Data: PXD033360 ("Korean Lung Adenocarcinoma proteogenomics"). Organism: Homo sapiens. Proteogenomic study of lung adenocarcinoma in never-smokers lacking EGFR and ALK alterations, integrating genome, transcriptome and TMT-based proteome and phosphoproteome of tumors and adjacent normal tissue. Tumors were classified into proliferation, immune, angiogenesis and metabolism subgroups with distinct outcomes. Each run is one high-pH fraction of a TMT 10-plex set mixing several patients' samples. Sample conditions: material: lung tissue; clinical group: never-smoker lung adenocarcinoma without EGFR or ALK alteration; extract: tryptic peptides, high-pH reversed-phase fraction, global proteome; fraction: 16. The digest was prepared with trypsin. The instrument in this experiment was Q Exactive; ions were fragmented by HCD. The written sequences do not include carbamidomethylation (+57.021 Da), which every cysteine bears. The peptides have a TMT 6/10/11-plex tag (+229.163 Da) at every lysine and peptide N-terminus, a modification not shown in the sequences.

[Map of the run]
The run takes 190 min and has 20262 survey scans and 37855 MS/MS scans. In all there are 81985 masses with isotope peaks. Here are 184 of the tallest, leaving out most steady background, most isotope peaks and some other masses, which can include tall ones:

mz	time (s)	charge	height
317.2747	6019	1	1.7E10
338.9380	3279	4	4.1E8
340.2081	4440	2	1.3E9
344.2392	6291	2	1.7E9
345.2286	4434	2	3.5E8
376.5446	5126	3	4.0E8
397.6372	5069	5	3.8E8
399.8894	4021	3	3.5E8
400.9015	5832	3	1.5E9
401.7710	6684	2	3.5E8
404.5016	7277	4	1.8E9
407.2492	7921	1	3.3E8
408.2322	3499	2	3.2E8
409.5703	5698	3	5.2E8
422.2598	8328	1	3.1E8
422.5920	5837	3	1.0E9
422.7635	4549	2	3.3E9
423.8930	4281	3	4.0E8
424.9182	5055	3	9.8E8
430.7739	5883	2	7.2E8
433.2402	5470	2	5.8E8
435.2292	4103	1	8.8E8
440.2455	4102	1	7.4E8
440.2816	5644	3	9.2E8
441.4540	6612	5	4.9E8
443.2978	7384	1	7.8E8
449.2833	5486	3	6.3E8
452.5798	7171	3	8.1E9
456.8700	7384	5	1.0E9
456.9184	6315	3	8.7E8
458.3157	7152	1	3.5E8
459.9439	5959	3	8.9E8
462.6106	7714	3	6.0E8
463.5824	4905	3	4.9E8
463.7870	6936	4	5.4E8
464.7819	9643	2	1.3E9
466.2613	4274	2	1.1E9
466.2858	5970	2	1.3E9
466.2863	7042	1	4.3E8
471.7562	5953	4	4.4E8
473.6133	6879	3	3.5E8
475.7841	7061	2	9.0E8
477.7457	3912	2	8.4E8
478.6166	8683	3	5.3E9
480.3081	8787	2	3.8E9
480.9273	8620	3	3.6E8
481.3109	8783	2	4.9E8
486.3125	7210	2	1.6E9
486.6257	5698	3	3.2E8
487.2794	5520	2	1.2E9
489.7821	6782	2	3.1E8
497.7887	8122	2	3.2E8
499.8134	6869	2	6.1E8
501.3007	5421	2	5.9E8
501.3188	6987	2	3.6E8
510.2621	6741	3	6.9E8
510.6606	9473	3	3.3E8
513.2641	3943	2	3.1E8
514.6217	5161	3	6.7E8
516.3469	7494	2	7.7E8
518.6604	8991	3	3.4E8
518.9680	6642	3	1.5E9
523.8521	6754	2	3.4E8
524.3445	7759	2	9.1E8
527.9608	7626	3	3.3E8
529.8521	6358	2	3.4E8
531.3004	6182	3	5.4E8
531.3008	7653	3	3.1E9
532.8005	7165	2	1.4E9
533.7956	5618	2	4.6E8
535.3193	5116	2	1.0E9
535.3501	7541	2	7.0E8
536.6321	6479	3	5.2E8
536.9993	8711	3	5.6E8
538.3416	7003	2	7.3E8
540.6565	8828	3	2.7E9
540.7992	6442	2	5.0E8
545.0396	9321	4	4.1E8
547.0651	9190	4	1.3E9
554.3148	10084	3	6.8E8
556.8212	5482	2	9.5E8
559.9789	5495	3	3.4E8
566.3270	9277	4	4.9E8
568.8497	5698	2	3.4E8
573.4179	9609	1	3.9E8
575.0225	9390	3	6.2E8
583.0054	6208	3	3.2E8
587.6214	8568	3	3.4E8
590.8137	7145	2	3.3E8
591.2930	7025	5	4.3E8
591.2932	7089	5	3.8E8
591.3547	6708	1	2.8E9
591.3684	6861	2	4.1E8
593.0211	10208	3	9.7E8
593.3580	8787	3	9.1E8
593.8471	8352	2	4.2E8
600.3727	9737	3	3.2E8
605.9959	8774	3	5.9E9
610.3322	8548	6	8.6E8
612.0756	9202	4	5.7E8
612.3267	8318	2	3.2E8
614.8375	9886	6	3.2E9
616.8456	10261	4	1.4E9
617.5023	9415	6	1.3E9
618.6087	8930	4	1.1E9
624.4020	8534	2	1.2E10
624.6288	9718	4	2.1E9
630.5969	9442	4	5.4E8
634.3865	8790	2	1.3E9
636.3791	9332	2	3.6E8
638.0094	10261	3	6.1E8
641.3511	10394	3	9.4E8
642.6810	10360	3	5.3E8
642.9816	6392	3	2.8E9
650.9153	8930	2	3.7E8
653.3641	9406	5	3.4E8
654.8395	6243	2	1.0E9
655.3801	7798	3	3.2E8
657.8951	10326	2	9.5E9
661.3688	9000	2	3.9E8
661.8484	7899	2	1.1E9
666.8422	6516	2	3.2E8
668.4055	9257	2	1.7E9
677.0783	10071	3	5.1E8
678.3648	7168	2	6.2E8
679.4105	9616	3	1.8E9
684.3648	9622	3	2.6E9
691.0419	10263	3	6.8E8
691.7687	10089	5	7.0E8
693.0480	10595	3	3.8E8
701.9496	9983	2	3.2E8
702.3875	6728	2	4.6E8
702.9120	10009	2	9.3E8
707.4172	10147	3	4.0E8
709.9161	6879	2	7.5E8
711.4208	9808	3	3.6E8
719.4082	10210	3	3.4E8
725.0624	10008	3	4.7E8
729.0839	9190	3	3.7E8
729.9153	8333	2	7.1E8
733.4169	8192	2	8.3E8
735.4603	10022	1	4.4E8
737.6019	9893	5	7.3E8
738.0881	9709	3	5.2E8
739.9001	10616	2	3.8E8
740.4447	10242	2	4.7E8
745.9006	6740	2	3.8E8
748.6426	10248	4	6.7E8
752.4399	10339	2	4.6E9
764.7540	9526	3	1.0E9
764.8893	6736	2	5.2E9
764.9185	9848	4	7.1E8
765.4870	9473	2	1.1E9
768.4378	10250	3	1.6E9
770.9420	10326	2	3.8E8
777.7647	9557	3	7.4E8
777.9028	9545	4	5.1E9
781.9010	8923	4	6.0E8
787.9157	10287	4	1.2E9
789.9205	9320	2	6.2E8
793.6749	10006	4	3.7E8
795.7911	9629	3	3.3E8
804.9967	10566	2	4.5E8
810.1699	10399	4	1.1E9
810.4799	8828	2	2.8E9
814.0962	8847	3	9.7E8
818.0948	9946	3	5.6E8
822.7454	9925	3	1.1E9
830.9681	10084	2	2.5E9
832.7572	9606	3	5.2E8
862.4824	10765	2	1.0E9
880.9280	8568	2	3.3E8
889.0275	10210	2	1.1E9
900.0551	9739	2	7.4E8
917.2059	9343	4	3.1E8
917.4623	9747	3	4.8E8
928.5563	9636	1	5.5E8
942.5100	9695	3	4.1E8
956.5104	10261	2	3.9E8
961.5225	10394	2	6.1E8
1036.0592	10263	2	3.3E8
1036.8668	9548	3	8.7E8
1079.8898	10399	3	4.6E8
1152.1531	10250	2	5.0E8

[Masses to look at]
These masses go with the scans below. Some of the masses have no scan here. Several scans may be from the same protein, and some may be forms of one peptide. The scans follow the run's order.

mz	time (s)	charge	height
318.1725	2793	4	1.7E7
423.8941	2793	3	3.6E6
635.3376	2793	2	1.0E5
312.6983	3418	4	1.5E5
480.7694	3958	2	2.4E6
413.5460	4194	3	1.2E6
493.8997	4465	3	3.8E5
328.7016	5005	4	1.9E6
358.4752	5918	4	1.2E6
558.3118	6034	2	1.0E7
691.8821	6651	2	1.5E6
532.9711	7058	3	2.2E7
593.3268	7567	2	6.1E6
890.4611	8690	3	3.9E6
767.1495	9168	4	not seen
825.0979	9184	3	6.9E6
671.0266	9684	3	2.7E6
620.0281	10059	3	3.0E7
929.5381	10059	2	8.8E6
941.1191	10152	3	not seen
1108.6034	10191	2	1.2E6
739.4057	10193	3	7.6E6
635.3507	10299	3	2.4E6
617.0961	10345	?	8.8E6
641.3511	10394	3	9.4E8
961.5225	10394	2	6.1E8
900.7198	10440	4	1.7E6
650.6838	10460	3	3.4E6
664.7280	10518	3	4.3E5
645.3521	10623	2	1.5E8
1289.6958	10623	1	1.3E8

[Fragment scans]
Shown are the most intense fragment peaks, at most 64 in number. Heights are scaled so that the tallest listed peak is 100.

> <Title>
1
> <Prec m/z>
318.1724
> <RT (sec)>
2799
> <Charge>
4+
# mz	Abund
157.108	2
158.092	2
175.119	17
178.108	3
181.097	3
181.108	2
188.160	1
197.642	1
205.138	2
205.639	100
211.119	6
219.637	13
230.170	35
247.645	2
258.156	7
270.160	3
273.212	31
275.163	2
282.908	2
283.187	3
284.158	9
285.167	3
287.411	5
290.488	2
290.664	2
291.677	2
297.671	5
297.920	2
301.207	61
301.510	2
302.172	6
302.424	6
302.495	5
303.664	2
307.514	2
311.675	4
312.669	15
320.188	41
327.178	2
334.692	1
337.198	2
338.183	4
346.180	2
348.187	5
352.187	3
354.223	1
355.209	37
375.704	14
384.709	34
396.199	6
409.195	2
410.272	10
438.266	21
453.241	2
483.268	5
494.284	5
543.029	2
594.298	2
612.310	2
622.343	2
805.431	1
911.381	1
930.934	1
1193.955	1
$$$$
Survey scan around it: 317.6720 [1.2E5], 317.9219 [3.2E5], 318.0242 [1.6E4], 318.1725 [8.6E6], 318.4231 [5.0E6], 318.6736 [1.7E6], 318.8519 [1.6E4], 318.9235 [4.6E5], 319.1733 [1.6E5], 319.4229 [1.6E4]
Ion assignments: 157.11 y(1)-H2O; 158.09 y(1)-NH3; 175.12 y(1); 219.64 b(2)++; 230.17 cleaved tag; 258.16 y(2)-CH4SO; 273.21 a(1); 284.16 b(3)++; 285.17 int(GAR); 301.21 b(1); 302.17 precursor-CH4SO++++; 302.42 precursor-CH4SO++++ isotope; 303.66 b(4)-H2O++; 312.67 b(4)++; 320.19 y(6)-CH4SO++; 348.19 b(5)++; 352.19 y(6)++; 355.21 y(3)-CH4SO; 410.27 a(2); 438.27 b(2)
Peptide: AHEGARPM(ox)R (confidence 0.98)

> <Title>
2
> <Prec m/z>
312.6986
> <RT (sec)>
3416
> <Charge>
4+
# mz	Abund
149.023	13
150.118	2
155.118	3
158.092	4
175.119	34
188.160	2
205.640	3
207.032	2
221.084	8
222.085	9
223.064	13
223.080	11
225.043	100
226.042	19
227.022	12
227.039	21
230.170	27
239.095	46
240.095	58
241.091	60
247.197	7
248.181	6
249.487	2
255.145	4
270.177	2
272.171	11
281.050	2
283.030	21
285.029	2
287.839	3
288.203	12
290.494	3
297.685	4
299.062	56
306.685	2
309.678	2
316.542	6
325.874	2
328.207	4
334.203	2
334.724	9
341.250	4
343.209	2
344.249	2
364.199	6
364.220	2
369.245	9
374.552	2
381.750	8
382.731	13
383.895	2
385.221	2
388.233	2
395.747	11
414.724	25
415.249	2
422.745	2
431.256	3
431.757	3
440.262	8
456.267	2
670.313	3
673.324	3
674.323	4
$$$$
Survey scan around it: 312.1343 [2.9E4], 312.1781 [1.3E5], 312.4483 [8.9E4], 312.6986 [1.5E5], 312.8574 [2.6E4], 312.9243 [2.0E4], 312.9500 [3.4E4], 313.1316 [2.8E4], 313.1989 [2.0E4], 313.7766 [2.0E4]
Ion assignments: 158.09 y(1)-NH3; 175.12 y(1); 230.17 cleaved tag; 255.15 y(2)-NH3; 272.17 y(2); 287.84 y(8)+++; 325.87 b(7)+++; 334.20 y(6)++; 343.21 y(3); 382.73 y(7)++; 395.75 b(5)-NH3++; 422.75 y(8)-NH3++; 431.26 y(8)++; 431.76 y(8)++ isotope; 440.26 y(4)
Peptide: RPPARPAPR at M+1 (confidence 0.90)

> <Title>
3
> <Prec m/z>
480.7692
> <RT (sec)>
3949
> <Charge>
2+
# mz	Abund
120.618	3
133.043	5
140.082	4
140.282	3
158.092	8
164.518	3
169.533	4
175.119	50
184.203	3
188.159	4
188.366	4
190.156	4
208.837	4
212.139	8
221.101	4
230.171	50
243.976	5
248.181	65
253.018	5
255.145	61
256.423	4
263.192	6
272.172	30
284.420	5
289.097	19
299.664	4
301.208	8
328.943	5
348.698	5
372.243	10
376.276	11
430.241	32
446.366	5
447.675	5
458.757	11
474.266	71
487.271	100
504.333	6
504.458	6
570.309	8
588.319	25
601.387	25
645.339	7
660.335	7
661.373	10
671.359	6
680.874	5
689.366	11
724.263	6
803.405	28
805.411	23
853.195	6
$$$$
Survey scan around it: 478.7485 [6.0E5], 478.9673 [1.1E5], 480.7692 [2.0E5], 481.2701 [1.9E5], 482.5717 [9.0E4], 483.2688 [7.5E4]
Ion assignments: 158.09 y(1)-NH3; 175.12 y(1); 230.17 cleaved tag; 255.15 y(2)-NH3; 272.17 y(2); 301.21 b(1); 372.24 b(2); 474.27 y(4); 487.27 b(3); 570.31 b(4)-H2O; 588.32 b(4); 660.34 y(6); 661.37 a(5); 671.36 b(5)-H2O; 689.37 b(5)
Peptide: AADTTPR (confidence 0.99)

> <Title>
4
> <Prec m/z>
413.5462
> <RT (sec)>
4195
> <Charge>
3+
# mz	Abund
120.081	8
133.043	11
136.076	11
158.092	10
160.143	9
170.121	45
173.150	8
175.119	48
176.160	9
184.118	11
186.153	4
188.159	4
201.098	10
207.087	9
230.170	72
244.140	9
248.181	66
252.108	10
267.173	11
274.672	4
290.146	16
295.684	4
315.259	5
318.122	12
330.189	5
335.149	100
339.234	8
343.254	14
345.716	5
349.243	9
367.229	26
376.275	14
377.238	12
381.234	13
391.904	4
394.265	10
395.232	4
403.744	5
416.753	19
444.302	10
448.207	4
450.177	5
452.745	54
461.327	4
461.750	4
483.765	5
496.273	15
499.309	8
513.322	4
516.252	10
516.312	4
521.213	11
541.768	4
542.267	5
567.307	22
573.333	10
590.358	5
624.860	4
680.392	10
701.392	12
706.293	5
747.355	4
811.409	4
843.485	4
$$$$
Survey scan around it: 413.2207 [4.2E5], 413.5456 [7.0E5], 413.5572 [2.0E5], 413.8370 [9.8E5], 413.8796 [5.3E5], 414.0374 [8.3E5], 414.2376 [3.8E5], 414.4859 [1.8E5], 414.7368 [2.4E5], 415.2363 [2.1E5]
Ion assignments: 120.08 imm(F); 133.04 imm(C(cam)); 158.09 y(1)-NH3; 175.12 y(1); 230.17 cleaved tag; 252.11 y(4)-H2O++; 267.17 b(2)++; 295.68 b(3)++; 318.12 y(2)-NH3; 335.15 y(2); 349.24 a(1); 377.24 b(1); 395.23 b(5)++; 450.18 y(3); 452.75 b(6)++; 516.31 b(2)-NH3; 521.21 y(4); 573.33 b(3)-NH3; 590.36 b(3); 701.39 b(4)-NH3; 706.29 y(6)
Peptide: FRGQADCR (confidence 0.99)

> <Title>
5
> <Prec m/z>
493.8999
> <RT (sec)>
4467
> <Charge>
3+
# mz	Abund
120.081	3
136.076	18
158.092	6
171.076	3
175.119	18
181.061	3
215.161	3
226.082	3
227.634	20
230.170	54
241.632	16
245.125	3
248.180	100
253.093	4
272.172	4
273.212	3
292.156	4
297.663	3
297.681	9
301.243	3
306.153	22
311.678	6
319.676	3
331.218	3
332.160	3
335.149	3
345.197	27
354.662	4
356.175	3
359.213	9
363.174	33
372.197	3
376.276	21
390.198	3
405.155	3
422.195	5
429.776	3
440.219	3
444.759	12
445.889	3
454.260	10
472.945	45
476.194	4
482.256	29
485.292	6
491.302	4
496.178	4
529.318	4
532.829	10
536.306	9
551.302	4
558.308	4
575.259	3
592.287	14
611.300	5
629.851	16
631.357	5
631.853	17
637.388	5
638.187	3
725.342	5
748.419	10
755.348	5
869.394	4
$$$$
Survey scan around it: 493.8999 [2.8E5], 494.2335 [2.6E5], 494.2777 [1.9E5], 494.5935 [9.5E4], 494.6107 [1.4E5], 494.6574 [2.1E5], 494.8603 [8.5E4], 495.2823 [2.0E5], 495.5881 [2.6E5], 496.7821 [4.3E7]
Ion assignments: 136.08 imm(Y); 158.09 y(1)-NH3; 175.12 y(1); 230.17 cleaved tag; 241.63 b(2)++; 245.13 y(2)-NH3; 306.15 b(3)++; 345.20 b(1); 354.66 b(4)-NH3++; 363.17 b(4)++; 405.16 y(3)-NH3; 454.26 a(2); 476.19 y(4)-NH3; 482.26 b(2); 575.26 y(5)-NH3; 592.29 y(5); 611.30 b(3); 725.34 b(4); 755.35 y(6); 869.39 y(7)
Peptide: DHENYVACSR (confidence 0.99)

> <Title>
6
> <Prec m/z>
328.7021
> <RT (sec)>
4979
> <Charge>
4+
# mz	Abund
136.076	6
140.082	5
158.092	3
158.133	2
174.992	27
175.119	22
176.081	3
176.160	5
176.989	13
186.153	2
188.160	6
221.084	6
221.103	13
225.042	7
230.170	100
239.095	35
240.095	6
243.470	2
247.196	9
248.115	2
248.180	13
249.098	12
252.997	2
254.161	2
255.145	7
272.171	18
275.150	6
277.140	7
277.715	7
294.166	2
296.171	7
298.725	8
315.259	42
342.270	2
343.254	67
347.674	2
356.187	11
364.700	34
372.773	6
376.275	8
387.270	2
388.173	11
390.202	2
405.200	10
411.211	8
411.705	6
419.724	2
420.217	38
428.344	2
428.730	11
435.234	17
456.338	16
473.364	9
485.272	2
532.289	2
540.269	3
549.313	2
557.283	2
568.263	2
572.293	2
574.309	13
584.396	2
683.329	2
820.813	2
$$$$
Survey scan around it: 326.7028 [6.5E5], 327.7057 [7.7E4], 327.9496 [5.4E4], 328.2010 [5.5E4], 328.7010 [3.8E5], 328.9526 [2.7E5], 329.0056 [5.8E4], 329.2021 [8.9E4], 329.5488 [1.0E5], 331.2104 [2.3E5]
Ion assignments: 136.08 imm(Y); 158.09 y(1)-NH3; 175.12 y(1); 230.17 cleaved tag; 243.47 y(5)+++; 254.16 y(2)-H2O; 255.15 y(2)-NH3; 272.17 y(2); 294.17 int(HR); 296.17 y(4)++; 315.26 a(1); 343.25 b(1); 356.19 y(5)-NH3++; 364.70 y(5)++; 420.22 y(6)-NH3++; 428.34 a(2); 428.73 y(6)++; 435.23 y(3); 456.34 b(2); 485.27 y(7)++; 574.31 y(4)-NH3; 584.40 b(3)
Peptide: LLQHRYPR (confidence 0.99)

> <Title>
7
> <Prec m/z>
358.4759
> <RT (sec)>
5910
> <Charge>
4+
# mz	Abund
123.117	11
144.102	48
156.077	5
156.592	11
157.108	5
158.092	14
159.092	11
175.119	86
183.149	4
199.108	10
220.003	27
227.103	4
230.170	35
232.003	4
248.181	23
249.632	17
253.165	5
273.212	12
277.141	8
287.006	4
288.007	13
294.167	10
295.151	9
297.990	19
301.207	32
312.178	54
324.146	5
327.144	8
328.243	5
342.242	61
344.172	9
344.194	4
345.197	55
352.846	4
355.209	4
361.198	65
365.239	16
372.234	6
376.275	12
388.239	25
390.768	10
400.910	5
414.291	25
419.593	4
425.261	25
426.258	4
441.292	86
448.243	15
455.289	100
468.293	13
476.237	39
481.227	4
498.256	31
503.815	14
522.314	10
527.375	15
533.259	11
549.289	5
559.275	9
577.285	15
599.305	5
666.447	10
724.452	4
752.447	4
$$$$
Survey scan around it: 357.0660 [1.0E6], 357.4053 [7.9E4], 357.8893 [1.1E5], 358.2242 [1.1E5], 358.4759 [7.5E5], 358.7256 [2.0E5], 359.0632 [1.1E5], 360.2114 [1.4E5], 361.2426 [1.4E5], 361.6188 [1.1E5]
Ion assignments: 156.59 y(2)++; 157.11 y(1)-H2O; 158.09 y(1)-NH3; 175.12 y(1); 199.11 int(PE-CO); 227.10 int(PE); 230.17 cleaved tag; 273.21 a(1); 294.17 y(2)-H2O; 295.15 y(2)-NH3; 301.21 b(1); 312.18 y(2); 342.24 b(4)++; 390.77 b(5)++; 414.29 b(2); 419.59 b(9)+++; 425.26 y(3); 455.29 b(6)++; 503.82 b(7)++; 522.31 y(4); 527.38 b(3); 666.45 b(4)-NH3
Peptide: ALLRPEPLHR (confidence 0.99)

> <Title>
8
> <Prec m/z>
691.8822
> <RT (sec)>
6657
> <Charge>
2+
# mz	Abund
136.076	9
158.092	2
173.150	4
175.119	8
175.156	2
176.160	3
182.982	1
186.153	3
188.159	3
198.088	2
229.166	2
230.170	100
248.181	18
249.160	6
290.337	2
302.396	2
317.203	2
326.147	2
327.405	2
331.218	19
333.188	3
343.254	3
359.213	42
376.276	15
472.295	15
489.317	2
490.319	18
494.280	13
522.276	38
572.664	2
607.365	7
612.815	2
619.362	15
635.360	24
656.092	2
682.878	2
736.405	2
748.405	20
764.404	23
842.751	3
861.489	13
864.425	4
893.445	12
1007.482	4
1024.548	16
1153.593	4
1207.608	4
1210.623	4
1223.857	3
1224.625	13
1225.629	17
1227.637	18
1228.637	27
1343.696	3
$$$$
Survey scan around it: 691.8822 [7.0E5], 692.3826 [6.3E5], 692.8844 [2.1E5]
Ion assignments: 136.08 imm(Y); 230.17 cleaved tag; 331.22 a(1); 359.21 b(1); 376.28 y(1); 490.32 y(2); 494.28 a(2); 522.28 b(2); 607.37 a(3); 619.36 y(3); 635.36 b(3); 682.88 precursor-H2O++; 736.41 a(4); 748.41 y(4); 764.40 b(4); 861.49 y(5); 893.45 b(5); 1007.48 b(6); 1024.55 y(6)
Peptide: EYIEENK (confidence 0.99)

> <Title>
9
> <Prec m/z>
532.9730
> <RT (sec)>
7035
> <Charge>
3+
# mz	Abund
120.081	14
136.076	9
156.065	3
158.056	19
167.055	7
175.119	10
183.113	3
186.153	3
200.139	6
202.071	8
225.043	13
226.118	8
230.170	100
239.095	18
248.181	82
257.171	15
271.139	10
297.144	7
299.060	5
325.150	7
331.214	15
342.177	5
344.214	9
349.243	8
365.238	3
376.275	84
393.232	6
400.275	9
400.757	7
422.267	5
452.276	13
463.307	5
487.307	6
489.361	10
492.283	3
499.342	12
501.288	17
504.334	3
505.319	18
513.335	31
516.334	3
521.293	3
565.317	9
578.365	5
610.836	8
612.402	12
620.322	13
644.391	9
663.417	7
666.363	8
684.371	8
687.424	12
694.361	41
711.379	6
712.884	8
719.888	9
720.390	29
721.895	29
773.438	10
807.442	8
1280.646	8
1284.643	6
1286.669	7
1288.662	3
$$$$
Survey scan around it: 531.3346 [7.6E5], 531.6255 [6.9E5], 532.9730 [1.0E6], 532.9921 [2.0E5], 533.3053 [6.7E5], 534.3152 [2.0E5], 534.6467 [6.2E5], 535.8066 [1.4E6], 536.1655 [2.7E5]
Ion assignments: 120.08 imm(F); 230.17 cleaved tag; 331.21 y(3)++; 349.24 a(1); 376.28 y(1); 452.28 y(5)++; 487.31 y(2)-H2O; 505.32 y(2); 565.32 b(3); 610.84 y(8)++; 644.39 y(3)-NH3; 666.36 a(4); 694.36 b(4); 773.44 y(4)-NH3; 807.44 b(5)
Peptide: FSTELEREK (confidence 0.99)

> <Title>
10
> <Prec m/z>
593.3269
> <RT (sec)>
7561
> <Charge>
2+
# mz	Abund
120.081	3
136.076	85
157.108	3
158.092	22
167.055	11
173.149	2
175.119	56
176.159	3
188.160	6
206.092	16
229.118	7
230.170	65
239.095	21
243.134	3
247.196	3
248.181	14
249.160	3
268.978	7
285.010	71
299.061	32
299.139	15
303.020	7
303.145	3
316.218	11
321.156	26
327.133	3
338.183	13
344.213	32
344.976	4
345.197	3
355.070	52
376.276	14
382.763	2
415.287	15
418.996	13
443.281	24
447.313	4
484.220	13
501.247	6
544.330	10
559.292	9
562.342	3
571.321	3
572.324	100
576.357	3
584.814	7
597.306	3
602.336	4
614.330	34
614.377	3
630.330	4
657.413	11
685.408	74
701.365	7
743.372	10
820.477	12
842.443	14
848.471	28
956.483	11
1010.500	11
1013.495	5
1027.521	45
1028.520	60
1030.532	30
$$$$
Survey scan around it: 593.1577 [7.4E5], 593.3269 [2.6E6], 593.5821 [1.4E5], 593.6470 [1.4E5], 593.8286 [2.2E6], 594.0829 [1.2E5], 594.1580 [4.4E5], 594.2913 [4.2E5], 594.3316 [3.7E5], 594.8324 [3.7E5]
Ion assignments: 136.08 imm(Y); 157.11 y(1)-H2O; 158.09 y(1)-NH3; 175.12 y(1); 229.12 int(VE); 230.17 cleaved tag; 243.13 int(EL); 299.14 int(YY-CO); 316.22 a(1); 321.16 y(2)-NH3; 327.13 int(YY); 338.18 y(2); 344.21 b(1); 415.29 a(2); 443.28 b(2); 484.22 y(3)-NH3; 501.25 y(3); 544.33 a(3); 572.32 b(3); 584.81 precursor-NH3++; 597.31 y(4)-NH3; 614.33 y(4); 657.41 a(4); 685.41 b(4); 743.37 y(5); 820.48 a(5); 842.44 y(6); 848.47 b(5)
Peptide: NVELYYR (confidence 0.99)

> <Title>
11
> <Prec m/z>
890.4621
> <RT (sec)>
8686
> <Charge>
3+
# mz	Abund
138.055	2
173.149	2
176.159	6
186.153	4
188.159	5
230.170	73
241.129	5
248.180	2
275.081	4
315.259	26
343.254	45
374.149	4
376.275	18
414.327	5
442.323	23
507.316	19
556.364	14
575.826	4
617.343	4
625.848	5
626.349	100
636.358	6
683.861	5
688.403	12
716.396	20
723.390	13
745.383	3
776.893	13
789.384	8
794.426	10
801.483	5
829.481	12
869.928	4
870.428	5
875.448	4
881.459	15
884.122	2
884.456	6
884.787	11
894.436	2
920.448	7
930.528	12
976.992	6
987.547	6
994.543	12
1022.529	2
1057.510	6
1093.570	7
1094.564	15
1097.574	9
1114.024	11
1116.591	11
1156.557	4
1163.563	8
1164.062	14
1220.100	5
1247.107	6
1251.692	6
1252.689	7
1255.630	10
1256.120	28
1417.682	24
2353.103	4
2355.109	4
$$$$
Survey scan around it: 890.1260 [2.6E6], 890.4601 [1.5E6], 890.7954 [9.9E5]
Ion assignments: 230.17 cleaved tag; 275.08 int(NC); 315.26 a(1); 343.25 b(1); 374.15 int(VNC); 376.28 y(1); 414.33 a(2); 442.32 b(2); 507.32 y(2); 556.36 b(3); 575.83 y(8)++; 617.34 y(9)-H2O++; 626.35 y(9)++; 636.36 y(3); 683.86 y(10)++; 688.40 a(4); 716.40 b(4); 723.39 y(4); 776.89 y(12)++; 794.43 y(5); 801.48 a(5); 829.48 b(5); 869.93 y(14)++; 870.43 y(14)++ isotope; 881.46 y(6); 884.12 precursor-H2O+++; 884.46 precursor-NH3+++; 884.79 precursor-NH3+++ isotope; 920.45 y(15)++; 930.53 b(6); 976.99 y(16)++; 987.55 b(7); 994.54 y(7); 1114.02 y(18)++; 1116.59 b(8); 1163.56 y(19)++; 1164.06 y(19)++ isotope; 1251.69 y(9); 1252.69 y(9) isotope; 1417.68 b(11)
Peptide: LVNCLTGEGEDTRLSASEMK at M+1 (confidence 0.99)

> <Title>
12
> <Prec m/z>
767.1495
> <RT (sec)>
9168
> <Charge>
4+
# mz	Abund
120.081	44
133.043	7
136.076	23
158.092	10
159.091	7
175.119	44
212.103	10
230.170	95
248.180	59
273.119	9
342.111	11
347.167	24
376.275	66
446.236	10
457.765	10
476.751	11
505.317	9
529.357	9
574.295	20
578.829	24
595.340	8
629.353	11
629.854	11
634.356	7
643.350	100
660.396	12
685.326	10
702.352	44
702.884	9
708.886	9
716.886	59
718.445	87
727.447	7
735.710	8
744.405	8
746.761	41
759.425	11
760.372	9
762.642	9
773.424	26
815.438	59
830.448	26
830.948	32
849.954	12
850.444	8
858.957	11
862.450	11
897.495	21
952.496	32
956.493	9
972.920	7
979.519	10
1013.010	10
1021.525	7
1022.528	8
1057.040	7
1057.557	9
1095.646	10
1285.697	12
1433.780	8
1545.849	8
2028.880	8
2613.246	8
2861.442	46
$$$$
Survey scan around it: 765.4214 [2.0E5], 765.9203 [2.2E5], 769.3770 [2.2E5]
Ion assignments: 120.08 imm(F); 158.09 y(1)-NH3; 175.12 y(1); 212.10 int(PN); 230.17 cleaved tag; 273.12 y(2)-NH3; 347.17 y(3); 446.24 y(4); 457.77 b(6)++; 476.75 y(8)++; 574.30 y(5); 578.83 b(8)++; 643.35 b(9)++; 685.33 y(6)-NH3; 702.35 y(6); 716.89 b(10)++; 760.37 y(14)++; 762.64 precursor-NH3++++; 773.42 b(11)++; 815.44 y(7); 830.45 b(12)++; 830.95 b(12)++ isotope; 849.95 b(13)-H2O++; 850.44 b(13)-NH3++; 858.96 b(13)++; 897.50 b(6)-NH3; 952.50 y(8); 1013.01 b(16)-NH3++; 1021.53 b(16)++; 1057.04 b(17)++; 1285.70 b(9); 1545.85 b(11)
Peptide: TNRLAELEEFINGPNNAHIQQVGDR at M+1 (confidence 0.99)

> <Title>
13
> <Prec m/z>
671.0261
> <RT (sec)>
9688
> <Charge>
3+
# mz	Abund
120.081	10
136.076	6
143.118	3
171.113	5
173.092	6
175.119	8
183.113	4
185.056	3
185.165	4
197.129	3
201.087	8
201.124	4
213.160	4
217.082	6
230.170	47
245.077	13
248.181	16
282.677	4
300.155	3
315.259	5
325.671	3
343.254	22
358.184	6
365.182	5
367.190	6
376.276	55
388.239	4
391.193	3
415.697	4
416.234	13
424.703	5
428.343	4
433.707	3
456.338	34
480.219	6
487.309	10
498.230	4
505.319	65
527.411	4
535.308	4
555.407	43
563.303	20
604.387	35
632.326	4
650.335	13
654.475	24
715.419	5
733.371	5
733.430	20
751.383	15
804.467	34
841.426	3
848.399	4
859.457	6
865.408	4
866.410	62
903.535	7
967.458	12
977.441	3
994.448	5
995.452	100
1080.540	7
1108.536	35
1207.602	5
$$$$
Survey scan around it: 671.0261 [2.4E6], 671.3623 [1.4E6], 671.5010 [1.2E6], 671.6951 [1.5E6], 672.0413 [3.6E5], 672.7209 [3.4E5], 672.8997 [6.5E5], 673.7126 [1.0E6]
Ion assignments: 120.08 imm(F); 143.12 int(VA-CO); 171.11 int(VA); 173.09 int(AE-CO); 185.17 int(LV-CO); 201.09 int(AE); 213.16 int(LV); 217.08 int(TD); 230.17 cleaved tag; 245.08 int(DE); 300.16 int(VAE); 376.28 y(1); 388.24 a(2); 416.23 b(2); 487.31 y(2)-H2O; 505.32 y(2); 535.31 a(3); 563.30 b(3); 604.39 y(3); 632.33 b(4)-H2O; 650.34 b(4); 715.42 y(4)-H2O; 733.37 b(5)-H2O; 733.43 y(4); 751.38 b(5); 804.47 y(5); 848.40 b(6)-H2O; 866.41 b(6); 903.54 y(6); 967.46 a(7); 977.44 b(7)-H2O; 995.45 b(7); 1080.54 a(8); 1108.54 b(8); 1207.60 b(9)
Peptide: GQ(deam)FSTDELVAEVEK (confidence 0.98)

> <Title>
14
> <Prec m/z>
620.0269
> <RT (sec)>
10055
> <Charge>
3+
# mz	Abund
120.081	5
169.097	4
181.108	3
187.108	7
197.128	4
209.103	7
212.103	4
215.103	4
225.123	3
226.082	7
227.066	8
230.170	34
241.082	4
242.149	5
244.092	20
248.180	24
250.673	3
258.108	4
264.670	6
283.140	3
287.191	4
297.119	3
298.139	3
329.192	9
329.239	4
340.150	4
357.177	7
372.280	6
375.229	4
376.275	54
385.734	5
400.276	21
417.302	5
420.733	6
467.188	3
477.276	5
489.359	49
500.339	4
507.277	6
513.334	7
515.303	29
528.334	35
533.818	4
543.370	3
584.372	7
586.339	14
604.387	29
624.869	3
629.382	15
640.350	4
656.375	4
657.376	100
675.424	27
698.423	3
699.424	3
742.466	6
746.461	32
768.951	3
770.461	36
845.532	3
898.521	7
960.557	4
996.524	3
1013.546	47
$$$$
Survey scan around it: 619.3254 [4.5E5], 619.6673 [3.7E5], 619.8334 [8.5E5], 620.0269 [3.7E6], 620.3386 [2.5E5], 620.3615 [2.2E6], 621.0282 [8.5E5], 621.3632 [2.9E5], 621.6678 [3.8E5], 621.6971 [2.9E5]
Ion assignments: 187.11 int(DV-CO); 215.10 int(DV); 230.17 cleaved tag; 242.15 int(LQ); 244.09 int(QD); 258.11 int(QE); 287.19 b(1); 357.18 int(LQD); 372.28 a(2); 376.28 y(1); 400.28 b(2); 489.36 y(2); 500.34 a(3); 528.33 b(3); 604.39 y(3); 629.38 a(4); 640.35 b(4)-NH3; 657.38 b(4); 675.42 y(4); 742.47 a(5); 746.46 y(5); 770.46 b(5); 845.53 y(6); 898.52 b(6); 960.56 y(7); 996.52 b(7)-NH3; 1013.55 b(7)
Peptide: GLQELQDVAADLK (confidence 0.99)

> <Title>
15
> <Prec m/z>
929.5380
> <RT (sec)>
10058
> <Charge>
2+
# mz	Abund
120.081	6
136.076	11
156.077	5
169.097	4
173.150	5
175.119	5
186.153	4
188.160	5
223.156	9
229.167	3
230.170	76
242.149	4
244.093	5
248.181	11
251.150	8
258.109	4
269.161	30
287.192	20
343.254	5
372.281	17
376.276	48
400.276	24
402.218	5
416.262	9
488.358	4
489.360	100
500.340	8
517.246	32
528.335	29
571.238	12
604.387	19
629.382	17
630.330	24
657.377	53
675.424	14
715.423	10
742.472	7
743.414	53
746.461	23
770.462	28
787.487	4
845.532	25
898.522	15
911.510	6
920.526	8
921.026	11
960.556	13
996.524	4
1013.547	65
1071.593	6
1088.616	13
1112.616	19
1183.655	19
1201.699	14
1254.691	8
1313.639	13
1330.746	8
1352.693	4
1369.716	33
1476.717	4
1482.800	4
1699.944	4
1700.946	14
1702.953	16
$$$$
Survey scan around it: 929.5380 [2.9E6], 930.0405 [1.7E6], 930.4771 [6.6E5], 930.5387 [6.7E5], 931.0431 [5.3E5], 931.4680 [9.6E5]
The same neutral mass as scan 14, in a different charge state and at about the same time. The peaks in common include that scan's b(7), y(1), y(2), y(3), y(4), y(5), y(6) and y(7).
Ion assignments: 230.17 cleaved tag; 242.15 int(LQ); 244.09 int(QD); 258.11 int(QE); 287.19 b(1); 372.28 a(2); 376.28 y(1); 400.28 b(2); 489.36 y(2); 500.34 a(3); 528.34 b(3); 604.39 y(3); 629.38 a(4); 657.38 b(4); 675.42 y(4); 742.47 a(5); 746.46 y(5); 770.46 b(5); 845.53 y(6); 898.52 b(6); 920.53 precursor-H2O++; 921.03 precursor-NH3++; 960.56 y(7); 996.52 b(7)-NH3; 1013.55 b(7); 1071.59 y(8)-NH3; 1088.62 y(8); 1112.62 b(8); 1183.66 b(9); 1201.70 y(9); 1254.69 b(10); 1330.75 y(10); 1352.69 b(11)-NH3; 1369.72 b(11); 1482.80 b(12)
Peptide: GLQELQDVAADLK (confidence 0.99)

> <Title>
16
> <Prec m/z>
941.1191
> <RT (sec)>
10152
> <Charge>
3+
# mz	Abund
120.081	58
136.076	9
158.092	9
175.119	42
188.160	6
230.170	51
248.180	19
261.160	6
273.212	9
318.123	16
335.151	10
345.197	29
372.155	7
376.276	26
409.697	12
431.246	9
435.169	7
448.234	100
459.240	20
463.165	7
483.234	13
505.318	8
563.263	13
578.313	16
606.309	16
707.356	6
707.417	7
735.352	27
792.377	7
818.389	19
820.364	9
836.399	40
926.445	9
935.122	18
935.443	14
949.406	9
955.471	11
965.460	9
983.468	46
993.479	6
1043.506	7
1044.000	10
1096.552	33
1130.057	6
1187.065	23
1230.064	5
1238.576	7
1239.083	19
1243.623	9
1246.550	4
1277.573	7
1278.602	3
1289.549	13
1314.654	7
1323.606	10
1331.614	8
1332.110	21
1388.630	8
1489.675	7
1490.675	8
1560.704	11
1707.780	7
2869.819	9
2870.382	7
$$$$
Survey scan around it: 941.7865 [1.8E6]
Ion assignments: 120.08 imm(F); 158.09 y(1)-NH3; 175.12 y(1); 230.17 cleaved tag; 261.16 int(FL); 318.12 y(2)-NH3; 335.15 y(2); 345.20 b(1); 431.25 a(2); 448.23 y(3); 459.24 b(2); 563.26 y(4); 578.31 a(3); 606.31 b(3); 707.36 a(4); 735.35 b(4); 818.39 b(5)-H2O; 820.36 y(6); 836.40 b(5); 949.41 y(7); 955.47 a(6); 965.46 b(6)-H2O; 983.47 b(6); 1043.51 y(17)++; 1044.00 y(17)++ isotope; 1096.55 b(7); 1187.07 b(18)++; 1230.06 y(20)-NH3++; 1238.58 y(20)++; 1239.08 y(20)++ isotope; 1243.62 b(8); 1289.55 y(10)-NH3; 1314.65 b(9); 1388.63 y(11)-NH3; 1489.68 y(12)-NH3; 1490.68 y(12)-NH3 isotope; 1560.70 y(13)-NH3; 1707.78 y(14)-NH3
Peptide: DNFETFLFATVSNREQEDLCR at M+1 (confidence 0.99)

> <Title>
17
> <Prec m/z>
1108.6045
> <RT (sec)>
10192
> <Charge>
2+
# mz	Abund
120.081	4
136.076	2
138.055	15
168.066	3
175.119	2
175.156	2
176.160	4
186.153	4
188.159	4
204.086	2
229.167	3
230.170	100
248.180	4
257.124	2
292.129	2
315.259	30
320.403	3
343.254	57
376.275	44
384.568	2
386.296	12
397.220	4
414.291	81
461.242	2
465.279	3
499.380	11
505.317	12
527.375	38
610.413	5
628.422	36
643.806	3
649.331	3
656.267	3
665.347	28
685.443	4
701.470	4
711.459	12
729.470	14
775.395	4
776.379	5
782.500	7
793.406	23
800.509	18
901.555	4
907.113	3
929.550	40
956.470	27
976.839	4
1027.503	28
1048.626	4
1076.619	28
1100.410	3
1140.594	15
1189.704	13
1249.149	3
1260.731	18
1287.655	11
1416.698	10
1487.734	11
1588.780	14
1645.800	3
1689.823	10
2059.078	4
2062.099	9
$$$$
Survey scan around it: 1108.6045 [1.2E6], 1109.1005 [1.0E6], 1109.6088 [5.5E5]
Ion assignments: 120.08 imm(F); 136.08 imm(Y); 230.17 cleaved tag; 292.13 int(YQ); 315.26 a(1); 343.25 b(1); 376.28 y(1); 386.30 a(2); 414.29 b(2); 461.24 int(AEFL); 499.38 a(3); 505.32 y(2); 527.38 b(3); 610.41 b(4)-H2O; 628.42 b(4); 665.35 y(3); 701.47 a(5); 711.46 b(5)-H2O; 729.47 b(5); 775.40 y(4)-H2O; 776.38 y(4)-NH3; 782.50 b(6)-H2O; 793.41 y(4); 800.51 b(6); 901.56 a(7); 929.55 b(7); 956.47 y(5); 1027.50 y(6); 1048.63 a(8); 1076.62 b(8); 1140.59 y(7); 1189.70 b(9); 1260.73 b(10); 1287.66 y(8); 1416.70 y(9); 1487.73 y(10); 1588.78 y(11); 1689.82 y(12)
Peptide: LALTTAEFLAYQCEK (confidence 0.99)

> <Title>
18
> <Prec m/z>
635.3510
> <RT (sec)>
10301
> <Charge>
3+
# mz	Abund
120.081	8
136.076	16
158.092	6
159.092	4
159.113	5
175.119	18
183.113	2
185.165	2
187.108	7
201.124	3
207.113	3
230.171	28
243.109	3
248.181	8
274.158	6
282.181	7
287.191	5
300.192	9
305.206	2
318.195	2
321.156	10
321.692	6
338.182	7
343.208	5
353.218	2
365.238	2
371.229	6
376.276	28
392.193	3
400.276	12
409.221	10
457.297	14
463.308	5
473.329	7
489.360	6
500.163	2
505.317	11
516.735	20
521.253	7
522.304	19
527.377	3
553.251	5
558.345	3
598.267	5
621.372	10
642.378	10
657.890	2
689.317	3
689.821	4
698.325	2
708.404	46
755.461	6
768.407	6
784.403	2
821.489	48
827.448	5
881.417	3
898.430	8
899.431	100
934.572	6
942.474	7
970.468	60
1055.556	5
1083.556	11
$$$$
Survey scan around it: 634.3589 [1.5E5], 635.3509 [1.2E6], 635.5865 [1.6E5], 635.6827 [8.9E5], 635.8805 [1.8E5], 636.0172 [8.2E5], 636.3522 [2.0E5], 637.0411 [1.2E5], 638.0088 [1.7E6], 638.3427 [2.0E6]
Ion assignments: 136.08 imm(Y); 158.09 y(1)-NH3; 159.11 int(SV-CO); 175.12 y(1); 183.11 int(IS-H2O); 187.11 int(SV); 201.12 int(IS); 230.17 cleaved tag; 282.18 int(ISV-H2O); 287.19 b(1); 300.19 int(ISV); 321.16 y(2)-NH3; 338.18 y(2); 371.23 int(SVLA); 392.19 y(3)-NH3; 400.28 b(2); 409.22 y(3); 457.30 b(3); 522.30 y(4); 558.35 b(4); 621.37 y(5); 708.40 y(6); 784.40 b(6); 821.49 y(7); 881.42 b(7)-H2O; 899.43 b(7); 934.57 y(8); 942.47 a(8); 970.47 b(8); 1055.56 a(9); 1083.56 b(9)
Peptide: GLGTD(-h2o)EDAIISVLAYR (confidence 0.45) / GLGTDE(-h2o)DAIISVLAYR (confidence 0.30) / GLGTDED(-h2o)AIISVLAYR (confidence 0.15)
Positional isomers that this scan does not fully resolve.

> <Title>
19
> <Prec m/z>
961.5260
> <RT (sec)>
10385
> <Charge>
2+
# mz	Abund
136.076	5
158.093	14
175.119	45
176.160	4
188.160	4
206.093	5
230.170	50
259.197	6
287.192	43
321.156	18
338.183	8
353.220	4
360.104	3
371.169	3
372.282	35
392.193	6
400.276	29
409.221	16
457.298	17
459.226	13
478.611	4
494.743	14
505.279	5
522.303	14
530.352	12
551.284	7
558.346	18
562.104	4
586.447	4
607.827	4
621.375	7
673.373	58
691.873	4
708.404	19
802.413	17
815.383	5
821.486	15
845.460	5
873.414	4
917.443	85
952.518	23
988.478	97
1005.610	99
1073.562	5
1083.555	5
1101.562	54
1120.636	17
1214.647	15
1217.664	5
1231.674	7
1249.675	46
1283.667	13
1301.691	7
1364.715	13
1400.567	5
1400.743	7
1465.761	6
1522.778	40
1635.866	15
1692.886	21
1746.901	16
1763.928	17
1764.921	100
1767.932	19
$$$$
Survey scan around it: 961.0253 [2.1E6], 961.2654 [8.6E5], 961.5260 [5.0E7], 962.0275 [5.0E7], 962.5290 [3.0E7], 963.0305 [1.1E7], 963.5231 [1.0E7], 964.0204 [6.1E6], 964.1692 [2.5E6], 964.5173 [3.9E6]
Ion assignments: 136.08 imm(Y); 158.09 y(1)-NH3; 175.12 y(1); 230.17 cleaved tag; 259.20 a(1); 287.19 b(1); 321.16 y(2)-NH3; 338.18 y(2); 360.10 int(DED); 372.28 a(2); 392.19 y(3)-NH3; 400.28 b(2); 409.22 y(3); 457.30 b(3); 505.28 y(4)-NH3; 522.30 y(4); 530.35 a(4); 558.35 b(4); 621.38 y(5); 673.37 b(5); 708.40 y(6); 802.41 b(6); 821.49 y(7); 917.44 b(7); 952.52 precursor-H2O++; 988.48 b(8); 1005.61 y(9); 1073.56 a(9); 1083.56 b(9)-H2O; 1101.56 b(9); 1120.64 y(10); 1214.65 b(10); 1231.67 y(11)-H2O; 1249.68 y(11); 1283.67 b(11)-H2O; 1301.69 b(11); 1364.72 y(12); 1400.74 b(12); 1465.76 y(13); 1522.78 y(14); 1635.87 y(15)
Peptide: GLGTDEDAIISVLAYR (confidence 0.99)

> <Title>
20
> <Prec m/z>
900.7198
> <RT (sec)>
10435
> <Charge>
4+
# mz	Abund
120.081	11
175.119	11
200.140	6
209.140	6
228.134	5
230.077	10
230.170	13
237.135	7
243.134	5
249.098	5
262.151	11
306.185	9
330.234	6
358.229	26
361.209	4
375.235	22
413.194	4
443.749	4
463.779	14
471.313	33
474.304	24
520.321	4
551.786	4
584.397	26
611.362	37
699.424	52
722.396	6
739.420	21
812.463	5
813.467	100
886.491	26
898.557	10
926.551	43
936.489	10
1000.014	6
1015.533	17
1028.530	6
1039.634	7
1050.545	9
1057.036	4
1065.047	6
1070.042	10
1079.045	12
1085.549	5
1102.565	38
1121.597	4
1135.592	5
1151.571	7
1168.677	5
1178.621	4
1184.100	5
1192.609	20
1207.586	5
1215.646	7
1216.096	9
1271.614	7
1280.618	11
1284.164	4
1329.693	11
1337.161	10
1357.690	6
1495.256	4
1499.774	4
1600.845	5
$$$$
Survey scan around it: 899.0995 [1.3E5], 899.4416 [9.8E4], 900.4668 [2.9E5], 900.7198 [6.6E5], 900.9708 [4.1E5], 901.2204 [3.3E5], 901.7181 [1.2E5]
Ion assignments: 120.08 imm(F); 175.12 y(1); 200.14 int(NI-CO); 209.14 int(HV-CO); 228.13 int(NI); 230.08 int(DN); 230.17 cleaved tag; 237.14 int(HV); 243.13 int(LE); 262.15 y(2); 306.19 y(5)++; 330.23 a(1); 358.23 b(1); 361.21 y(6)-H2O++; 375.24 y(3); 413.19 int(FQH); 443.75 y(7)++; 471.31 b(2); 474.30 y(4); 551.79 y(9)++; 584.40 b(3); 611.36 y(5); 699.42 b(4); 722.40 y(6)-NH3; 739.42 y(6); 813.47 b(5); 886.49 y(7); 898.56 a(6); 926.55 b(6); 936.49 y(16)++; 1000.01 b(15)++; 1015.53 y(8); 1028.53 b(16)++; 1039.63 b(7); 1050.55 y(18)++; 1070.04 b(17)-H2O++; 1079.05 b(17)++; 1102.57 y(9); 1135.59 b(18)++; 1151.57 y(20)++; 1168.68 b(8); 1184.10 b(19)-NH3++; 1192.61 b(19)++; 1207.59 y(21)-NH3++; 1215.65 y(10); 1216.10 y(21)++; 1271.61 y(22)-H2O++; 1280.62 y(22)++; 1284.16 b(21)-NH3++; 1329.69 y(11); 1337.16 y(23)++; 1499.77 b(11); 1600.85 y(14)
Peptide: QLIDNILEESDIDRDGTINLSEFQHVISR at M+1 (confidence 0.99)

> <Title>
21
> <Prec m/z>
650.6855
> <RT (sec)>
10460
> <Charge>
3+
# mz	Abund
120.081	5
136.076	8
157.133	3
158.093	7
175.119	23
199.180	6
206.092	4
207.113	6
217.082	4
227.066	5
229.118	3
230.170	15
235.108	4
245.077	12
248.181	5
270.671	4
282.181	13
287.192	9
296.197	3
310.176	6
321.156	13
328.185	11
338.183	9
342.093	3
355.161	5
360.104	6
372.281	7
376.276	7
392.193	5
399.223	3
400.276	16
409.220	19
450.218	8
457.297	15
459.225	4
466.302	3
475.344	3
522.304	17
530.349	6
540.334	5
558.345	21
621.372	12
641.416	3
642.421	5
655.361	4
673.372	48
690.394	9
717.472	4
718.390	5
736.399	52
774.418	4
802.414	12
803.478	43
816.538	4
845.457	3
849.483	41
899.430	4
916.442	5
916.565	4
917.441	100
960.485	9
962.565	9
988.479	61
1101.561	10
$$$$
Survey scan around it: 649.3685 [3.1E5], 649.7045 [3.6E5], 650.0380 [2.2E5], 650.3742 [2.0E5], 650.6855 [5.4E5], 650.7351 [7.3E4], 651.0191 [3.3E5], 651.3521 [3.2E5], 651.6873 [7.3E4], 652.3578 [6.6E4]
Against scan 19, this peptide measures about 28.00 Da heavier. Recurring here: that scan's b(7), b(8), b(9), y(1), y(2), y(3), y(4) and y(5). Shifted by that mass: scan 19's y(6) to 736.40, y(7) to 849.48.
Ion assignments: 136.08 imm(Y); 158.09 y(1)-NH3; 175.12 y(1); 207.11 int(AY-CO); 217.08 int(TD); 227.07 int(DE-H2O); 229.12 int(IS(fo)); 230.17 cleaved tag; 235.11 int(AY); 245.08 int(DE); 287.19 b(1); 310.18 int(IS(fo)V-H2O); 321.16 y(2)-NH3; 328.19 int(IS(fo)V); 338.18 y(2); 342.09 int(DED-H2O); 360.10 int(DED); 372.28 a(2); 392.19 y(3)-NH3; 399.22 int(S(fo)VLA); 400.28 b(2); 409.22 y(3); 457.30 b(3); 522.30 y(4); 530.35 a(4); 540.33 b(4)-H2O; 558.35 b(4); 621.37 y(5); 655.36 b(5)-H2O; 673.37 b(5); 718.39 y(6)-H2O; 736.40 y(6); 774.42 a(6); 802.41 b(6); 849.48 y(7); 899.43 b(7)-H2O; 917.44 b(7); 960.49 a(8); 962.57 y(8); 988.48 b(8); 1101.56 b(9)
Peptide: GLGTDEDAIIS(fo)VLAYR (confidence 0.90)

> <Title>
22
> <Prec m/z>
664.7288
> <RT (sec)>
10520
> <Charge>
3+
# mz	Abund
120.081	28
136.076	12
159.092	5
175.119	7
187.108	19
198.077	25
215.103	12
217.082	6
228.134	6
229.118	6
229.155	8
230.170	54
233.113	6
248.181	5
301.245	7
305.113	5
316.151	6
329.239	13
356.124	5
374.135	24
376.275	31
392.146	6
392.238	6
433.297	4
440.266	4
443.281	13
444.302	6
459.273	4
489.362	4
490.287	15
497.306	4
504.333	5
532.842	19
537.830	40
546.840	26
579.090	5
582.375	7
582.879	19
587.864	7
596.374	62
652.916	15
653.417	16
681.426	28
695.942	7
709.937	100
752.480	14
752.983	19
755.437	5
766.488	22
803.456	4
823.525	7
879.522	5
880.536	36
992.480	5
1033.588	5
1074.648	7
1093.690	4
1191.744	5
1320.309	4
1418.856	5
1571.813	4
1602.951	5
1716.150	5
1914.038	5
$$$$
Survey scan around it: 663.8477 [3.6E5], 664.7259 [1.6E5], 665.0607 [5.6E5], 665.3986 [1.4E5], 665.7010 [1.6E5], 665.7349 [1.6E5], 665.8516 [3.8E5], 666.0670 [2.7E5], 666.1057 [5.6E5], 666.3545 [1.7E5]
Ion assignments: 215.10 y(2)-H2O; 228.13 int(IGG); 229.12 int(LD); 230.17 cleaved tag; 233.11 y(2); 301.25 a(1); 329.24 b(1); 392.24 b(5)++; 440.27 b(6)-NH3++; 443.28 b(2); 497.31 b(7)++; 537.83 b(8)-H2O++; 546.84 b(8)++; 587.86 b(9)-NH3++; 596.37 b(9)++; 652.92 b(10)++; 653.42 b(10)++ isotope; 681.43 b(11)++; 709.94 b(12)++; 879.52 b(6)-NH3; 880.54 b(15)++; 1191.74 b(9); 1418.86 b(12)
Peptide: VNPSRLPVVIGGLLDVD (confidence 0.99)

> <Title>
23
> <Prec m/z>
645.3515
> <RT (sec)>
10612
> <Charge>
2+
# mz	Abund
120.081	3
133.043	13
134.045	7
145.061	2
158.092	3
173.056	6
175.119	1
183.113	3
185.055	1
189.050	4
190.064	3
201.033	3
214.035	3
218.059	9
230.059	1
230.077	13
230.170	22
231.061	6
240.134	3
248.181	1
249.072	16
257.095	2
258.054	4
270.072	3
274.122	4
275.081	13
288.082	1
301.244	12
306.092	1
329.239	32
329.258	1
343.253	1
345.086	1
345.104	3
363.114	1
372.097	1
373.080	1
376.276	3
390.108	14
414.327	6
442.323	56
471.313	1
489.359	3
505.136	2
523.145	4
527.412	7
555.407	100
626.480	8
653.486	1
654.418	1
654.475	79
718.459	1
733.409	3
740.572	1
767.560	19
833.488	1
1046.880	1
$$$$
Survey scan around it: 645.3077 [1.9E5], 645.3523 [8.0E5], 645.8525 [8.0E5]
Ion assignments: 133.04 imm(C(cam)); 134.05 y(1); 145.06 int(GD-CO); 173.06 int(GD); 190.06 int(CG-CO); 218.06 int(CG); 230.08 int(GGD); 230.17 cleaved tag; 231.06 y(2)-H2O; 249.07 y(2); 274.12 int(LC); 275.08 int(CGG); 288.08 y(3)-H2O; 301.24 a(1); 306.09 y(3); 329.24 b(1); 345.10 y(4)-H2O; 363.11 y(4); 390.11 int(CGGD); 414.33 a(2); 442.32 b(2); 505.14 y(5)-H2O; 523.15 y(5); 527.41 a(3); 555.41 b(3); 626.48 a(4); 654.48 b(4); 767.56 b(5)
Peptide: VLLVLCGGDD (confidence 0.99)

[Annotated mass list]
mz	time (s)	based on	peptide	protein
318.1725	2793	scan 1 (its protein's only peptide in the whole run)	AHEGARPM(ox)R	CORO1C (or a close relative) (rests on one peptide)
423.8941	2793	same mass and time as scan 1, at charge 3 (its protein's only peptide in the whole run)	AHEGARPM(ox)R	CORO1C (or a close relative) (rests on one peptide)
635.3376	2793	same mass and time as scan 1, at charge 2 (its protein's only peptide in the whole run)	AHEGARPM(ox)R	CORO1C (or a close relative) (rests on one peptide)
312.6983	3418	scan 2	RPPARPAPR at M+1	POM121 (or a close relative)
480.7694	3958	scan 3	AADTTPR	POM121 (or a close relative)
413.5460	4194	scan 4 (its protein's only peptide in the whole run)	FRGQADCR	CIAO3 (rests on one peptide)
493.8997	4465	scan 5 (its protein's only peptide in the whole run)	DHENYVACSR	SGSM3 (rests on one peptide)
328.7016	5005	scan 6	LLQHRYPR	ABHD16A
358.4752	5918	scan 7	ALLRPEPLHR	ABHD16A
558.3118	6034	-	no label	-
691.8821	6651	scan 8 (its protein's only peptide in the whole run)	EYIEENK	HNRNPU (rests on one peptide)
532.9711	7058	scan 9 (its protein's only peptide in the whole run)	FSTELEREK	SWAP70 (rests on one peptide)
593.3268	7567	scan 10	NVELYYR	CLTC
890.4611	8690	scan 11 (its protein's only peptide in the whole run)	LVNCLTGEGEDTRLSASEMK at M+1	CIB1 (rests on one peptide)
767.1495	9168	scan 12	TNRLAELEEFINGPNNAHIQQVGDR at M+1	CLTC
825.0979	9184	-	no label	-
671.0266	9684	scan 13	GQ(deam)FSTDELVAEVEK	CLTC (or a close relative)
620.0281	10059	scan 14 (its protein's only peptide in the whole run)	GLQELQDVAADLK	WNT11 (rests on one peptide)
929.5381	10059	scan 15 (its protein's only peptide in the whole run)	GLQELQDVAADLK	WNT11 (rests on one peptide)
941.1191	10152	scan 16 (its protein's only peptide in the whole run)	DNFETFLFATVSNREQEDLCR at M+1	ZNFX1 (rests on one peptide)
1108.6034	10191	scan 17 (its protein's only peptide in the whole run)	LALTTAEFLAYQCEK	ATP6V1B2 (or a close relative) (rests on one peptide)
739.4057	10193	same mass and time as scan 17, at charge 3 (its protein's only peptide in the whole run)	LALTTAEFLAYQCEK	ATP6V1B2 (or a close relative) (rests on one peptide)
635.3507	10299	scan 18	GLGTD(-h2o)EDAIISVLAYR (site uncertain)	ANXA4
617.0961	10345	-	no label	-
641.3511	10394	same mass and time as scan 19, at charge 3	GLGTDEDAIISVLAYR	ANXA4
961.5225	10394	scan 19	GLGTDEDAIISVLAYR	ANXA4
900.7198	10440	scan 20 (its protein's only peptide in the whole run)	QLIDNILEESDIDRDGTINLSEFQHVISR at M+1	CIB1 (rests on one peptide)
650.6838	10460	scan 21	GLGTDEDAIIS(fo)VLAYR	ANXA4
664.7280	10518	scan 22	VNPSRLPVVIGGLLDVD	CLTC
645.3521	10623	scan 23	VLLVLCGGDD	ANXA4
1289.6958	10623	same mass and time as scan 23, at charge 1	VLLVLCGGDD	ANXA4

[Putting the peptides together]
- Scans 2 and 3: 2 peptides of Nuclear envelope pore membrane protein POM 121 (POM121, Q96HA1). These scans cover residues 165-173 and 481-487 of its 1249 residues. Each could also come from a close relative.
- Scans 6 and 7: 2 peptides of Phosphatidylserine lipase ABHD16A (ABHD16A, O95870). These scans cover residues 181-190 and 453-460 of its 558 residues.
- Scans 10, 12, 13 and 22: 4 peptides of Clathrin heavy chain 1 (CLTC, Q00610). These scans cover residues 807-823, 838-851, 1180-1204 and 1400-1406 of its 1675 residues. 1 of the peptides could also come from a close relative.
- Scans 11 and 20: 2 peptides of Calcium and integrin-binding protein 1 (CIB1, Q99828). These scans cover residues 131-179 of its 191 residues.
- Scans 18, 19, 21 and 23: 2 peptides of Annexin A4 (ANXA4, P09525). These scans cover residues 29-44 and 310-319 of its 319 residues.